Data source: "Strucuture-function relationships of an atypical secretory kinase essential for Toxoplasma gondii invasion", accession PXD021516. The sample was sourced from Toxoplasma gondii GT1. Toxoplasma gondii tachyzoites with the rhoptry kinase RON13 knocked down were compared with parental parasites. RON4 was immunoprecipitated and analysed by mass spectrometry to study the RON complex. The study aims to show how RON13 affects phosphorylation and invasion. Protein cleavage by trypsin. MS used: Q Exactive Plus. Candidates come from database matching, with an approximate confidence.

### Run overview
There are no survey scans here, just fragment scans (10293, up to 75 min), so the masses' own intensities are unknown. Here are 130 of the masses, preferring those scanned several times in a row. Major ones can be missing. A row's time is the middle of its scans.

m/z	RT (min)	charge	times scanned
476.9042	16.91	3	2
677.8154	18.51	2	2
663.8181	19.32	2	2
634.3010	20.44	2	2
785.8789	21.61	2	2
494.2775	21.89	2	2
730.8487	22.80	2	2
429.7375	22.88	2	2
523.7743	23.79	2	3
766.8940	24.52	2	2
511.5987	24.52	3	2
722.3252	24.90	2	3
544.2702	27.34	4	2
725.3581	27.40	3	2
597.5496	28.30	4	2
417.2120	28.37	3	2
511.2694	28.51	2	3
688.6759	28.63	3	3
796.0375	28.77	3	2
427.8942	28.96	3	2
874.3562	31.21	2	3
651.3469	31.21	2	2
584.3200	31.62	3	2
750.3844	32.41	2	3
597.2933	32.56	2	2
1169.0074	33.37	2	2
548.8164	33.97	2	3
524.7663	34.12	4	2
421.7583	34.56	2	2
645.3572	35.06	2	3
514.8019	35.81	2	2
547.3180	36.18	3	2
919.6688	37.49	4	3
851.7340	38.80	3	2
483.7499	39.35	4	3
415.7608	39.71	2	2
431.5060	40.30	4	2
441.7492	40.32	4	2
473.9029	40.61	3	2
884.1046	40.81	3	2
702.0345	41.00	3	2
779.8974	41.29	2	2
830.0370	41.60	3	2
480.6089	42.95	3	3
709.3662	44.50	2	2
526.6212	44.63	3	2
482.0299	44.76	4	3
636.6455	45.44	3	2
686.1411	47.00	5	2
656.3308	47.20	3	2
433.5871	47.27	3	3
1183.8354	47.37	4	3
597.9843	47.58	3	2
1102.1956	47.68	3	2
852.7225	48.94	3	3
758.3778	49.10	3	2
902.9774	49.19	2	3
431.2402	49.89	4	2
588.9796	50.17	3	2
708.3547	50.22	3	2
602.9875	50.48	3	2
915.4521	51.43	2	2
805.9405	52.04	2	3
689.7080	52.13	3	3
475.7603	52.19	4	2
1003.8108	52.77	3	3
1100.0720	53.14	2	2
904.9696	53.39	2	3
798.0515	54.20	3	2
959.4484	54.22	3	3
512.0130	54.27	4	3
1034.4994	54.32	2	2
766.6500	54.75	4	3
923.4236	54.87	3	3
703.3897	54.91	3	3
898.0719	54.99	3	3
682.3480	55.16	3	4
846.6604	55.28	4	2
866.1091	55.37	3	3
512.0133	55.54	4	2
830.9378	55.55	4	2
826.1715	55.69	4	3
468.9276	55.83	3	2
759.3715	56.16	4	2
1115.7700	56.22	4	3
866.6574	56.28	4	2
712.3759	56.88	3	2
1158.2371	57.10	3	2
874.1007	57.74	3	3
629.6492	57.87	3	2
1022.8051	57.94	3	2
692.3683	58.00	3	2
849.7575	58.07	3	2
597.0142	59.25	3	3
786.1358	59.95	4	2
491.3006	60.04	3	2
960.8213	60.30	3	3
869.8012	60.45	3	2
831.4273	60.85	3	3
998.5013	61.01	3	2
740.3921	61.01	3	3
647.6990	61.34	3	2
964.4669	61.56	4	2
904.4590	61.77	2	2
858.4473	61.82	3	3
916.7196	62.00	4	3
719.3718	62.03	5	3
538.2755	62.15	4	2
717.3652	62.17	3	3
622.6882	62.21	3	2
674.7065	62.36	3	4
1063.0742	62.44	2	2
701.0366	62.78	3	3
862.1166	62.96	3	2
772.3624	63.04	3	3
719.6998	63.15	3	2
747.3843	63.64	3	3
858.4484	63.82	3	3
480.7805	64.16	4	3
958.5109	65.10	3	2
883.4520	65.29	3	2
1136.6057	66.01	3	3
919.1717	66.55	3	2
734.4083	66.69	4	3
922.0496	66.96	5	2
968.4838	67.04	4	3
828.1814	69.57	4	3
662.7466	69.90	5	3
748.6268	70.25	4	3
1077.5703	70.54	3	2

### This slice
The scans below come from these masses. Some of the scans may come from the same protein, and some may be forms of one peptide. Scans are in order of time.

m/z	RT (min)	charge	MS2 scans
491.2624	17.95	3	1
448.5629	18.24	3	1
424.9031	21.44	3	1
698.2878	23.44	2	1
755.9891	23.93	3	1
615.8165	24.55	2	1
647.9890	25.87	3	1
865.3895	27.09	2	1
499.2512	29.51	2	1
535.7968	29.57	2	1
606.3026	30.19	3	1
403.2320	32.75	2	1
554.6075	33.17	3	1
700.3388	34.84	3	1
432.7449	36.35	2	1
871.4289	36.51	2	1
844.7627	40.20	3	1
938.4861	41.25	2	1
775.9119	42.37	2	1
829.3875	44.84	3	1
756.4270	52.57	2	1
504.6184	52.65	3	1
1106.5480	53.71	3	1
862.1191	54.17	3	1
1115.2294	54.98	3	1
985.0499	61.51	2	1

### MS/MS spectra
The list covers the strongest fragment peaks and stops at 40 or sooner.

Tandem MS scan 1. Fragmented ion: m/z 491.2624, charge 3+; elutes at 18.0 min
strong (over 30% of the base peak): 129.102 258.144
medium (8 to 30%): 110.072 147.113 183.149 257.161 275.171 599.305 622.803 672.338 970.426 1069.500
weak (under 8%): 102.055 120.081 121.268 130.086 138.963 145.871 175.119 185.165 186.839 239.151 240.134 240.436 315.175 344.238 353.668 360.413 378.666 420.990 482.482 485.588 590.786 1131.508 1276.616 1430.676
Match: KVLNC[Carbamidomethyl]DRPVDQK (high, 90%)
Protein: Fumarate hydratase (TGGT1_267330, S7VVH4)
Labelled peaks: 147.113 (y1), 275.171 (y2), 1131.508 (y9), 622.803 (y10^2+), 672.338 (y11^2+), 599.305 (b10^2+), 129.102 (y1-H2O), 130.086 (y1-NH3), 257.161 (y2-H2O), 258.144 (y2-NH3), 590.786 (b10-NH3^2+), 485.588 (prec-NH3^3+)

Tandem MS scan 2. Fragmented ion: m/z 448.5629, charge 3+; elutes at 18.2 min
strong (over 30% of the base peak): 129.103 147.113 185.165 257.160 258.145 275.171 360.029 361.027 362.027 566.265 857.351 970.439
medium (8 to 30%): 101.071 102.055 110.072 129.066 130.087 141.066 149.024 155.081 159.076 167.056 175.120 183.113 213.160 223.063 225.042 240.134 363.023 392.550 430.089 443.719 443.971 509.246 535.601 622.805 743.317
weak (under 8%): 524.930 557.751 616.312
Against scan 1, the neutral mass is about 128.10 Da lighter. Recurring here: scan 1's y1, y2 and y10^2+.
Match: VLNC[Carbamidomethyl]DRPVDQK (very high, 99%)
Protein: Fumarate hydratase (TGGT1_267330, S7VVH4)
Labelled peaks: 147.113 (y1), 275.171 (y2), 509.246 (y8^2+), 566.265 (y9^2+), 622.805 (y10^2+), 213.160 (b2), 129.103 (y1-H2O), 130.087 (y1-NH3), 257.160 (y2-H2O), 258.145 (y2-NH3), 557.751 (y9-NH3^2+), 185.165 (a2), 101.071 (imm(Q))

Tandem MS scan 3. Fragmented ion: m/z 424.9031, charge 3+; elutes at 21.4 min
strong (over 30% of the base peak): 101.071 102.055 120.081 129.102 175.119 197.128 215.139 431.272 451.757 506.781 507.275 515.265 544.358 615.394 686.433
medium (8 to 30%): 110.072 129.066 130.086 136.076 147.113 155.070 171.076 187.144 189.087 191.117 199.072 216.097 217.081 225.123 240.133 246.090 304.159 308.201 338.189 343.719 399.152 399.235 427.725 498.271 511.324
Match: EIQSEAALQKR (very high, 99%)
Protein: DUF6827 domain-containing protein (TGGT1_306650, S7UHB8)
Labelled peaks: 175.119 (y1), 431.272 (y3), 544.358 (y4), 615.394 (y5), 308.201 (y5^2+), 686.433 (y6), 343.719 (y6^2+), 451.757 (y8^2+), 399.235 (y7-H2O^2+), 506.781 (y9-H2O^2+), 507.275 (y9-NH3^2+), 225.123 (b2-H2O), 102.055 (a1), 215.139 (a2), 189.087 (internal SE-CO), 199.072 (internal SE-H2O), 216.097 (internal QS), 217.081 (internal SE), 101.071 (imm(Q))

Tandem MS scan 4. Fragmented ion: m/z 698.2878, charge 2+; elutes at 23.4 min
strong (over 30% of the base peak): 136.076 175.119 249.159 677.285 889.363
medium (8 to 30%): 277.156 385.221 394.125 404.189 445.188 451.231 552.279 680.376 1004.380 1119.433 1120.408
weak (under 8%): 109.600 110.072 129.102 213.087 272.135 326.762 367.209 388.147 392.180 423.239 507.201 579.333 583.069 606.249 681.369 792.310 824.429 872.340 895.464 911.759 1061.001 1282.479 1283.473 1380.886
Match: IYDDPDASDNDR (very high, 99%)
Protein: Fumarate hydratase (TGGT1_267330, S7VVH4)
Labelled peaks: 175.119 (y1), 404.189 (y3), 606.249 (y5), 677.285 (y6), 792.310 (y7), 889.363 (y8), 445.188 (y8^2+), 1004.380 (y9), 1119.433 (y10), 1282.479 (y11), 277.156 (b2), 392.180 (b3), 507.201 (b4), 272.135 (y2-H2O), 388.147 (y7-NH3^2+), 872.340 (y8-NH3), 249.159 (a2), 213.087 (internal DP), 394.125 (internal YDD), 136.076 (imm(Y)), 1283.473 (y11 13C)

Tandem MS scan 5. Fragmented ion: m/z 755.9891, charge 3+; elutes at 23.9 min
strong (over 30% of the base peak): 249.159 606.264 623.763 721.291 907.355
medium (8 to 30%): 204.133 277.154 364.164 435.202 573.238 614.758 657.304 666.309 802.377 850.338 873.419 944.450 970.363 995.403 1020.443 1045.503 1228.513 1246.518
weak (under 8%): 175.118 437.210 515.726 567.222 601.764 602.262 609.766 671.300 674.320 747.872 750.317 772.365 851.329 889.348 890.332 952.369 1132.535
Match: LYKDDHEEDTIGEDGNAC[Carbamidomethyl]GK (very high, 99%)
Protein: Profilin (TGGT1_293690, S7UIQ6)
Labelled peaks: 204.133 (y2), 364.164 (y3), 435.202 (y4), 606.264 (y6), 721.291 (y7), 850.338 (y8), 907.355 (y9), 1020.443 (y10), 995.403 (y18^2+), 277.154 (b2), 772.365 (b6), 515.726 (b8^2+), 573.238 (b9^2+), 1246.518 (b10), 623.763 (b10^2+), 889.348 (y9-H2O), 890.332 (y9-NH3), 1228.513 (b10-H2O), 614.758 (b10-H2O^2+), 671.300 (b11-H2O^2+), 249.159 (a2), 750.317 (prec-NH3^3+)

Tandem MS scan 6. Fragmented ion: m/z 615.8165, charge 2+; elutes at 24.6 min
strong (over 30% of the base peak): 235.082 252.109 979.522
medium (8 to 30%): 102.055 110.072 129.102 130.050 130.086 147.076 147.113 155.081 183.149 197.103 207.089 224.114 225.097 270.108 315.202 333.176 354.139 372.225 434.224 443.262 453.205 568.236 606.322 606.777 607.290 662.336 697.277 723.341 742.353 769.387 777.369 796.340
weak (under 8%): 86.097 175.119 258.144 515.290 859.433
Match: NHPIYYAGPAK (very high, 99%)
Protein: Fumarate hydratase (TGGT1_267330, S7VVH4)
Labelled peaks: 147.113 (y1), 315.202 (y3), 372.225 (y4), 443.262 (y5), 606.322 (y6), 769.387 (y7), 979.522 (y9), 252.109 (b2), 129.102 (y1-H2O), 130.086 (y1-NH3), 235.082 (b2-NH3), 224.114 (a2), 155.081 (internal GP), 86.097 (imm(L/I)), 110.072 (imm(H))

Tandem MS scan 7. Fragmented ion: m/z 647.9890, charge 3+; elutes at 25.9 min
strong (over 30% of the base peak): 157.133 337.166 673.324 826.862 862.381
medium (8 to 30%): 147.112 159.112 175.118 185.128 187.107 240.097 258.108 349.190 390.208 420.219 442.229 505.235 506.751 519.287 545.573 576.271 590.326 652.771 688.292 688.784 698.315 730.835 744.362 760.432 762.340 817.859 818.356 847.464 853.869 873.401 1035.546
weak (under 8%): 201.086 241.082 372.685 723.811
Match: VSPLKDAETQEAPADSQR (high, 90%)
Protein: Uncharacterized protein (TGGT1_205320, S7W309)
Labelled peaks: 175.118 (y1), 390.208 (y3), 505.235 (y4), 576.271 (y5), 673.324 (y6), 337.166 (y6^2+), 744.362 (y7), 372.685 (y7^2+), 873.401 (y8), 187.107 (b2), 159.112 (a2)

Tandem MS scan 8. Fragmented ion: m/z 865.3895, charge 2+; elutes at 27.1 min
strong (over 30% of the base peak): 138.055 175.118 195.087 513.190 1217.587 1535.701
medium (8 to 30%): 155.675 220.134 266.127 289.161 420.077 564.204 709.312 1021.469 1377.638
Match: HGASC[Carbamidomethyl]PVGIGVSC[Carbamidomethyl]SADR (high, 90%)
Protein: Fumarate hydratase (TGGT1_267330, S7VVH4)
Labelled peaks: 175.118 (y1), 1021.469 (y10), 1217.587 (y12), 1377.638 (y13), 1535.701 (y15), 195.087 (b2), 266.127 (b3), 513.190 (b5), 709.312 (b7)

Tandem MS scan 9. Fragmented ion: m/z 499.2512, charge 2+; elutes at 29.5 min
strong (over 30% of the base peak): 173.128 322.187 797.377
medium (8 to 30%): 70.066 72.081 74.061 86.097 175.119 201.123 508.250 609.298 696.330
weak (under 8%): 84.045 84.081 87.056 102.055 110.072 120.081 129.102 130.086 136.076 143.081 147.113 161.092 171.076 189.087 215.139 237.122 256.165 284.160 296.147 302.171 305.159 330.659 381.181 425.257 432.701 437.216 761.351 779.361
Match: SLTSTADFR (very high, 99%)
Protein: Uncharacterized protein (TGGT1_205320, S7W309)
Labelled peaks: 175.119 (y1), 322.187 (y2), 437.216 (y3), 508.250 (y4), 609.298 (y5), 696.330 (y6), 797.377 (y7), 201.123 (b2), 302.171 (b3), 305.159 (y2-NH3), 296.147 (y5-H2O^2+), 779.361 (y7-H2O), 284.160 (b3-H2O), 173.128 (a2), 161.092 (internal TS-CO), 171.076 (internal TS-H2O), 189.087 (internal TS), 215.139 (internal LT), 74.061 (imm(T)), 86.097 (imm(L/I)), 120.081 (imm(F))

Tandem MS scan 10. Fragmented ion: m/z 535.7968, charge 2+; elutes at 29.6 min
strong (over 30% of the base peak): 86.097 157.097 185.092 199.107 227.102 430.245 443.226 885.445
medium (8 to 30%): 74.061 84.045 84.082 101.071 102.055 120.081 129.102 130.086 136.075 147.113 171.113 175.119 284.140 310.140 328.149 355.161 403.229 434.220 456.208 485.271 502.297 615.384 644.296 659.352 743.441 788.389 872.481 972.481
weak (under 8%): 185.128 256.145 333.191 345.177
Match: TPEQLVVER (very high, 99%)
Protein: Proteasome regulatory subunit (TGGT1_269840, A0A125YUB2)
Labelled peaks: 175.119 (y1), 403.229 (y3), 502.297 (y4), 615.384 (y5), 743.441 (y6), 872.481 (y7), 485.271 (y8^2+), 199.107 (b2), 328.149 (b3), 456.208 (b4), 310.140 (b3-H2O), 74.061 (a1), 171.113 (a2), 355.161 (internal PEQ), 84.045 (imm(E-H2O)), 86.097 (imm(L/I)), 101.071 (imm(Q)), 102.055 (imm(E))

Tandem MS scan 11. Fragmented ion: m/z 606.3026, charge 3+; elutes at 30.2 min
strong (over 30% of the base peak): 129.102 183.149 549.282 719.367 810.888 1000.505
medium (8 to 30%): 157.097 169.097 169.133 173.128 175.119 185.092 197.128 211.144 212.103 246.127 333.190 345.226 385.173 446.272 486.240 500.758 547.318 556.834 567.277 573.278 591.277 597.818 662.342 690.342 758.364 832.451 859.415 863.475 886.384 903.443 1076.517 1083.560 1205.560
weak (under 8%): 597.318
Match: VPSEAKEDELGDTTGLR (very high, 99%)
Protein: Putative splicing factor 3b, subunit 3 (TGGT1_230960, A0A125YIG2)
Labelled peaks: 175.119 (y1), 345.226 (y3), 446.272 (y4), 547.318 (y5), 662.342 (y6), 719.367 (y7), 832.451 (y8), 1076.517 (y10), 1205.560 (y11), 810.888 (y15^2+), 859.415 (y16^2+), 573.278 (y16^3+), 197.128 (b2), 758.364 (y14-H2O^2+), 169.133 (a2), 385.173 (internal PSEA)

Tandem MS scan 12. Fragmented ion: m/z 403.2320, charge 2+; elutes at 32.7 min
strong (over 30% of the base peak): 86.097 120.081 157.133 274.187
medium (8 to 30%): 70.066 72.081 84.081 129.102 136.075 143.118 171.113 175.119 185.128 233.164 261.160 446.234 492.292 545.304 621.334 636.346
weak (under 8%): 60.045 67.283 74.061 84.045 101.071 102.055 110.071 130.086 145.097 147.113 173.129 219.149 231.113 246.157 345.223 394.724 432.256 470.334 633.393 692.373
Match: LFVGDVR (high, 95%)
Protein: Putative splicing factor 3b, subunit 3 (TGGT1_230960, A0A125YIG2)
Labelled peaks: 175.119 (y1), 274.187 (y2), 446.234 (y4), 545.304 (y5), 692.373 (y6), 261.160 (b2), 233.164 (a2), 72.081 (imm(V)), 86.097 (imm(L/I)), 120.081 (imm(F))

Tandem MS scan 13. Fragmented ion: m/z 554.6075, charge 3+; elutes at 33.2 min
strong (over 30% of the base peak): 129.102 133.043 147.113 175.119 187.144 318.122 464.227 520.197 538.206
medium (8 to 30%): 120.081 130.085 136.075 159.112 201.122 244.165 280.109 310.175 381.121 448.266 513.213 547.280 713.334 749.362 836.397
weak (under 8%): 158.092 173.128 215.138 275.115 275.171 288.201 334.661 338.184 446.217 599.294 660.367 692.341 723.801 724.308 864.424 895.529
Match: SIHNFNLSGGC[Carbamidomethyl]SLQK (very high, 99%)
Protein: poly(A)-specific ribonuclease (TGGT1_260240, S7UY95)
Labelled peaks: 147.113 (y1), 275.171 (y2), 692.341 (y6), 749.362 (y7), 836.397 (y8), 201.122 (b2), 338.184 (b3), 599.294 (b5), 713.334 (b6), 129.102 (y1-H2O), 130.085 (y1-NH3), 173.128 (a2), 120.081 (imm(F)), 133.043 (imm(C(cam)))

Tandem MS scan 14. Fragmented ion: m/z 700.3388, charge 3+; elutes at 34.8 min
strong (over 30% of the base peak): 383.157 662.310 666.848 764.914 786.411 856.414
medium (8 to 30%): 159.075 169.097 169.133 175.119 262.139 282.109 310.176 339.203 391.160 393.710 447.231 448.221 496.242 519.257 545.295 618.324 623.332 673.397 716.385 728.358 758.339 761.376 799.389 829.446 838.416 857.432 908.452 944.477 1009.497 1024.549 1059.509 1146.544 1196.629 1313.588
Match: VLREDDAGPSDSAPAVAWDK (very high, 99%)
Protein: Uncharacterized protein (TGGT1_205320, S7W309)
Labelled peaks: 262.139 (y2), 448.221 (y3), 519.257 (y4), 618.324 (y5), 786.411 (y7), 393.710 (y7^2+), 944.477 (y9), 1059.509 (y10), 1146.544 (y11), 728.358 (b6), 799.389 (b7), 856.414 (b8), 1313.588 (b13), 838.416 (b8-H2O), 159.075 (internal SA), 169.097 (internal AP), 339.203 (internal APAV)

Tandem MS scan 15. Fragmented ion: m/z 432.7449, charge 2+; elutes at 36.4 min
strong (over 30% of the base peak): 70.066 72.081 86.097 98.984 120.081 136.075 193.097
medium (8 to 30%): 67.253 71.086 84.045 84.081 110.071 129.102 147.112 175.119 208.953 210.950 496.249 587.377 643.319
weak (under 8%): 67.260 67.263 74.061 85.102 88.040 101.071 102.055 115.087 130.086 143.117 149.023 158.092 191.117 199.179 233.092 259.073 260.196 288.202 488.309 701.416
Match: YNVDLLK (very high, 98%)
Protein: poly(A)-specific ribonuclease (TGGT1_260240, S7UY95)
Labelled peaks: 147.112 (y1), 260.196 (y2), 488.309 (y4), 587.377 (y5), 701.416 (y6), 129.102 (y1-H2O), 130.086 (y1-NH3), 72.081 (imm(V)), 84.081 (imm(K-NH3)), 86.097 (imm(L/I)), 88.040 (imm(D)), 136.075 (imm(Y))

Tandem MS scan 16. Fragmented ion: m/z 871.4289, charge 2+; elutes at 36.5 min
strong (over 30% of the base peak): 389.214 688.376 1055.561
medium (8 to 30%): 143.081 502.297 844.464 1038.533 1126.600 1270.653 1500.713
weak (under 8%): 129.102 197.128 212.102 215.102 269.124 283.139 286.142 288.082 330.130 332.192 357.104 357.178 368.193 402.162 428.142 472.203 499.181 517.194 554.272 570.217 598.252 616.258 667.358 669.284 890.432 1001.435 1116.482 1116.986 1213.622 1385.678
Match: AAVDDGSAPNGVWIGGQK (very high, 99%)
Protein: Profilin (TGGT1_293690, S7UIQ6)
Labelled peaks: 332.192 (y3), 389.214 (y4), 502.297 (y5), 688.376 (y6), 844.464 (y8), 1055.561 (y10), 1126.600 (y11), 1213.622 (y12), 1270.653 (y13), 1385.678 (y14), 1500.713 (y15), 143.081 (b2), 357.178 (b4), 472.203 (b5), 616.258 (b7), 129.102 (y1-H2O), 1038.533 (y10-NH3), 669.284 (b8-H2O), 212.102 (internal PN), 215.102 (internal VD), 269.124 (internal PNG), 283.139 (internal APN), 286.142 (internal AVD), 288.082 (internal DDG), 330.130 (internal VDD), 368.193 (internal PNGV), 554.272 (internal PNGVW), 667.358 (internal PNGVWI)

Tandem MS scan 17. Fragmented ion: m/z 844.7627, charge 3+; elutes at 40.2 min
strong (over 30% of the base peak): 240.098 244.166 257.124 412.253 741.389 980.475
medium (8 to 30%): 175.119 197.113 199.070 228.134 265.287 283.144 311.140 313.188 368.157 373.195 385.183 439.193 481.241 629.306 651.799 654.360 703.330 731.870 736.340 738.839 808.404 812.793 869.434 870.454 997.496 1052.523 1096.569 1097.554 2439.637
Match: YFQQQLMLQQQVQQSGGQPAPK (very high, 99%)
Protein: Prefoldin, alpha subunit protein (TGGT1_315110, A0A125YT65)
Labelled peaks: 244.166 (y2), 412.253 (y4), 654.360 (y7), 741.389 (y8), 869.434 (y9), 997.496 (y10), 1096.569 (y11), 311.140 (b2), 439.193 (b3), 808.404 (b6), 1052.523 (b8), 980.475 (y10-NH3), 731.870 (y14-H2O^2+), 283.144 (a2), 228.134 (internal QV), 257.124 (internal QQ), 385.183 (internal QQQ)

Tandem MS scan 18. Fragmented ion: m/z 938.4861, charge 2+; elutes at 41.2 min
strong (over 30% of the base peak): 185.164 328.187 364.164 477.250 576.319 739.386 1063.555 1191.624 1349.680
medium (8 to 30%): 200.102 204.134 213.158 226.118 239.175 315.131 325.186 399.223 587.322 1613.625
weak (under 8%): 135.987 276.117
Match: VLDAQGTGAPQVYVLC[Carbamidomethyl]GK (very high, 99%)
Protein: Putative splicing factor 3b, subunit 3 (TGGT1_230960, A0A125YIG2)
Labelled peaks: 204.134 (y2), 364.164 (y3), 477.250 (y4), 576.319 (y5), 739.386 (y6), 1063.555 (y9), 1191.624 (y11), 1349.680 (y13), 213.158 (b2), 328.187 (b3), 399.223 (b4), 185.164 (a2), 200.102 (internal AQ), 226.118 (internal PQ), 315.131 (internal DAQ), 325.186 (internal PQV), 587.322 (internal PQVYV)

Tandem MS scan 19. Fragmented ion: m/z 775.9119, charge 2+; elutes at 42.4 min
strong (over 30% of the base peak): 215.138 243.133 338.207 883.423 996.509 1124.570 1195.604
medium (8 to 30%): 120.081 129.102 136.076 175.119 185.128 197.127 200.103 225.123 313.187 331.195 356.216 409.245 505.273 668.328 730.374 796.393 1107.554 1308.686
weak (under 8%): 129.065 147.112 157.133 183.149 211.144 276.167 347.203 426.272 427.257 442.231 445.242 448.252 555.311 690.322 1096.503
Match: EILAQLSQYGTATR (very high, 99%)
Protein: Fumarate hydratase (TGGT1_267330, S7VVH4)
Labelled peaks: 175.119 (y1), 276.167 (y2), 347.203 (y3), 448.252 (y4), 505.273 (y5), 668.328 (y6), 796.393 (y7), 883.423 (y8), 996.509 (y9), 1124.570 (y10), 1195.604 (y11), 1308.686 (y12), 243.133 (b2), 356.216 (b3), 427.257 (b4), 555.311 (b5), 1107.554 (y10-NH3), 225.123 (b2-H2O), 338.207 (b3-H2O), 409.245 (b4-H2O), 215.138 (a2), 157.133 (internal LA-CO), 185.128 (internal LA), 200.103 (internal AQ), 313.187 (internal LAQ), 426.272 (internal ILAQ), 136.076 (imm(Y))

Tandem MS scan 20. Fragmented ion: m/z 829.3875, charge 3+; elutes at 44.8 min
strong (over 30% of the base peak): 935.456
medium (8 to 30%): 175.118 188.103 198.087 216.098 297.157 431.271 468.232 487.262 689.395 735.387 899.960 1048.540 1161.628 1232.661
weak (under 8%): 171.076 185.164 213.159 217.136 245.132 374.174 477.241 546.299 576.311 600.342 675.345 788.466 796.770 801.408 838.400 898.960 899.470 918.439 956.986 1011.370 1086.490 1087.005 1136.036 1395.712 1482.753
Match: NTVDGDLC[Carbamidomethyl]ESYALLPYEDQKR (very high, 99%)
Protein: Putative splicing factor 3b, subunit 3 (TGGT1_230960, A0A125YIG2)
Labelled peaks: 175.118 (y1), 431.271 (y3), 546.299 (y4), 675.345 (y5), 838.400 (y6), 935.456 (y7), 468.232 (y7^2+), 1048.540 (y8), 1161.628 (y9), 1232.661 (y10), 1395.712 (y11), 1482.753 (y12), 1086.490 (y18^2+), 1136.036 (y19^2+), 216.098 (b2), 918.439 (y7-NH3), 198.087 (b2-H2O), 297.157 (b3-H2O), 188.103 (a2)

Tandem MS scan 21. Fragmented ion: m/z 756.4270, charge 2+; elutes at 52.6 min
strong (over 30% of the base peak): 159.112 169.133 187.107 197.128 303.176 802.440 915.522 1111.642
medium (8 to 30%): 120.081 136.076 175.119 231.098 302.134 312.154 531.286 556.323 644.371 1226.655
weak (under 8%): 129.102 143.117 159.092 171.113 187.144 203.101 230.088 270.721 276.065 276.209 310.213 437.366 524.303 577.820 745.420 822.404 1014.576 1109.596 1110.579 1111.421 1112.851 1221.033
Match: SVVDPVLGTLLDQR (very high, 99%)
Protein: Putative splicing factor 3b, subunit 3 (TGGT1_230960, A0A125YIG2)
Labelled peaks: 175.119 (y1), 303.176 (y2), 531.286 (y4), 644.371 (y5), 745.420 (y6), 802.440 (y7), 915.522 (y8), 1111.642 (y10), 556.323 (y10^2+), 187.107 (b2), 159.112 (a2), 143.117 (internal LG-CO), 169.133 (internal PV-CO), 171.113 (internal LG), 197.128 (internal PV), 310.213 (internal PVL), 312.154 (internal VDP)

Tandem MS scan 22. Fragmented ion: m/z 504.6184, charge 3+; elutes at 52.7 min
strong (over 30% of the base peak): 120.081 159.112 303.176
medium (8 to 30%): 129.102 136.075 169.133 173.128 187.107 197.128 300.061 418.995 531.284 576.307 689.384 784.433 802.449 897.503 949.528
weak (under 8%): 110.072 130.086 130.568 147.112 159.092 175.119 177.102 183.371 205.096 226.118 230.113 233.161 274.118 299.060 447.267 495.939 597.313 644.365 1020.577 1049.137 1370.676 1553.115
Same neutral mass as scan 21, at another charge and at about the same time. The peaks in common include scan 21's b2, y1, y2, y4, y5 and y7.
Match: SVVDPVLGTLLDQR (very high, 99%)
Protein: Putative splicing factor 3b, subunit 3 (TGGT1_230960, A0A125YIG2)
Labelled peaks: 175.119 (y1), 303.176 (y2), 531.284 (y4), 644.365 (y5), 802.449 (y7), 187.107 (b2), 597.313 (b6), 784.433 (y7-H2O), 897.503 (y8-H2O), 159.112 (a2)

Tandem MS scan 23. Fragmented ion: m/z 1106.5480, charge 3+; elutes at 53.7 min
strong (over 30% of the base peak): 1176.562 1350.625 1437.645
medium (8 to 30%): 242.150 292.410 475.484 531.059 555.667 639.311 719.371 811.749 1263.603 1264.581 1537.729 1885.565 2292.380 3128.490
Match: VISPDFHPASASLSSLASLSSSPASSDLASLC[Carbamidomethyl]R (low, 60%)
Protein: Ser/Thr phosphatase family protein (TGGT1_226072, S7WCJ8), if the peptide is right
Labelled peaks: 1176.562 (y11), 1263.603 (y12), 1350.625 (y13), 1437.645 (y14)

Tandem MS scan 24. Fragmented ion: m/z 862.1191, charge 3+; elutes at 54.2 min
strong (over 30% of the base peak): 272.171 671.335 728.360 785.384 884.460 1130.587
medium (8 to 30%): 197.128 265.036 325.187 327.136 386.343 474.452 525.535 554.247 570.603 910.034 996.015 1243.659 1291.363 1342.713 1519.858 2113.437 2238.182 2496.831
Match: AGETGTAASATPVQVIFVVGNNDLPR (low, 60%)
Protein: Ser/Thr phosphatase family protein (TGGT1_226072, S7WCJ8), if the peptide is right
Labelled peaks: 272.171 (y2), 728.360 (y6), 785.384 (y7), 884.460 (y8), 1130.587 (y10), 1243.659 (y11), 1342.713 (y12), 197.128 (internal PV), 325.187 (internal PVQ)

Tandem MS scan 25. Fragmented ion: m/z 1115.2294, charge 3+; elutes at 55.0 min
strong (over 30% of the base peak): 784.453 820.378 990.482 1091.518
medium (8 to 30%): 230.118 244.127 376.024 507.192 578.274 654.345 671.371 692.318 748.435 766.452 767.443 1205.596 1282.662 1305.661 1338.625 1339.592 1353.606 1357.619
Match: QLSTQLLPNDATPESVC[Carbamidomethyl]LATLTGLGANSTDAGK (high, 90%)
Protein: Putative splicing factor 3b, subunit 3 (TGGT1_230960, A0A125YIG2)
Labelled peaks: 578.274 (y6), 692.318 (y7), 820.378 (y9), 990.482 (y11), 1091.518 (y12), 1305.661 (y14), 671.371 (b6), 784.453 (b7), 1282.662 (b12), 654.345 (b6-NH3), 766.452 (b7-H2O)

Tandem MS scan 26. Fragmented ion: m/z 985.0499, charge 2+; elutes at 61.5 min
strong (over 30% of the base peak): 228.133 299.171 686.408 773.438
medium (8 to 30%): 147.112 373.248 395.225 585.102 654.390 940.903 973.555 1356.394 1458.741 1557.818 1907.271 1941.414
Match: NLALVDELQSLSPITDLK (high, 90%)
Protein: Putative splicing factor 3b, subunit 3 (TGGT1_230960, A0A125YIG2)
Labelled peaks: 147.112 (y1), 686.408 (y6), 773.438 (y7), 973.555 (y9), 1458.741 (y13), 1557.818 (y14), 228.133 (b2), 299.171 (b3), 395.225 (b4-NH3)

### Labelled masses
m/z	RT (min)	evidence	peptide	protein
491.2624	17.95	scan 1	KVLNC[Carbamidomethyl]DRPVDQK	Fumarate hydratase (S7VVH4)
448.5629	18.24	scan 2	VLNC[Carbamidomethyl]DRPVDQK	Fumarate hydratase (S7VVH4)
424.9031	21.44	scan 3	EIQSEAALQKR	DUF6827 domain-containing protein (S7UHB8)
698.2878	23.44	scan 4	IYDDPDASDNDR	Fumarate hydratase (S7VVH4)
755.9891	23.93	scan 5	LYKDDHEEDTIGEDGNAC[Carbamidomethyl]GK	Profilin (S7UIQ6)
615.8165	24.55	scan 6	NHPIYYAGPAK	Fumarate hydratase (S7VVH4)
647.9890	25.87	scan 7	VSPLKDAETQEAPADSQR	Uncharacterized protein (S7W309)
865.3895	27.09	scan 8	HGASC[Carbamidomethyl]PVGIGVSC[Carbamidomethyl]SADR	Fumarate hydratase (S7VVH4)
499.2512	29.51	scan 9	SLTSTADFR	Uncharacterized protein (S7W309)
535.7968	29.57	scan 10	TPEQLVVER	Proteasome regulatory subunit (A0A125YUB2)
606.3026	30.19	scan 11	VPSEAKEDELGDTTGLR	Putative splicing factor 3b, subunit 3 (A0A125YIG2)
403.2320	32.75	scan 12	LFVGDVR	Putative splicing factor 3b, subunit 3 (A0A125YIG2)
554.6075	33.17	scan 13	SIHNFNLSGGC[Carbamidomethyl]SLQK	poly(A)-specific ribonuclease (S7UY95)
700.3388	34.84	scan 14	VLREDDAGPSDSAPAVAWDK	Uncharacterized protein (S7W309)
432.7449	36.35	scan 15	YNVDLLK	poly(A)-specific ribonuclease (S7UY95)
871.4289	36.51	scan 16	AAVDDGSAPNGVWIGGQK	Profilin (S7UIQ6)
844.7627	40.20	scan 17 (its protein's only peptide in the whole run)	YFQQQLMLQQQVQQSGGQPAPK	Prefoldin, alpha subunit protein (A0A125YT65) (rests on one peptide)
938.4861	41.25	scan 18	VLDAQGTGAPQVYVLC[Carbamidomethyl]GK	Putative splicing factor 3b, subunit 3 (A0A125YIG2)
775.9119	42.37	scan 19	EILAQLSQYGTATR	Fumarate hydratase (S7VVH4)
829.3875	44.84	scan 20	NTVDGDLC[Carbamidomethyl]ESYALLPYEDQKR	Putative splicing factor 3b, subunit 3 (A0A125YIG2)
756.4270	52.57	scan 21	SVVDPVLGTLLDQR	Putative splicing factor 3b, subunit 3 (A0A125YIG2)
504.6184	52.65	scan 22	SVVDPVLGTLLDQR	Putative splicing factor 3b, subunit 3 (A0A125YIG2)
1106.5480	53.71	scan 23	VISPDFHPASASLSSLASLSSSPASSDLASLC[Carbamidomethyl]R (uncertain)	Ser/Thr phosphatase family protein (S7WCJ8), if the peptide is right
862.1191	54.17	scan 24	AGETGTAASATPVQVIFVVGNNDLPR (uncertain)	Ser/Thr phosphatase family protein (S7WCJ8), if the peptide is right
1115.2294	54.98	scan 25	QLSTQLLPNDATPESVC[Carbamidomethyl]LATLTGLGANSTDAGK	Putative splicing factor 3b, subunit 3 (A0A125YIG2)
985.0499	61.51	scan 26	NLALVDELQSLSPITDLK	Putative splicing factor 3b, subunit 3 (A0A125YIG2)

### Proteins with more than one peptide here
- Scans 1, 2, 4, 6, 8 and 19: 6 peptides of Fumarate hydratase (TGGT1_267330, S7VVH4). These scans cover residues 234-245, 302-313, 535-551, 604-617 and 651-661 of its 775 residues.
- Scans 5 and 16: 2 peptides of Profilin (TGGT1_293690, S7UIQ6). These scans cover residues 47-66 and 77-94 of its 165 residues.
- Scans 7, 9 and 14: 3 peptides of Uncharacterized protein (TGGT1_205320, S7W309). These scans cover residues 42-61, 226-243 and 402-410 of its 739 residues.
- Scans 11, 12, 18, 20, 21, 22, 25 and 26: 7 peptides of Putative splicing factor 3b, subunit 3 (TGGT1_230960, A0A125YIG2). These scans cover residues 392-427, 624-656, 677-690, 1017-1023, 1075-1091 and 1189-1209 of its 1233 residues.
- Scans 13 and 15: 2 peptides of poly(A)-specific ribonuclease (TGGT1_260240, S7UY95). These scans cover residues 63-69 and 197-211 of its 617 residues.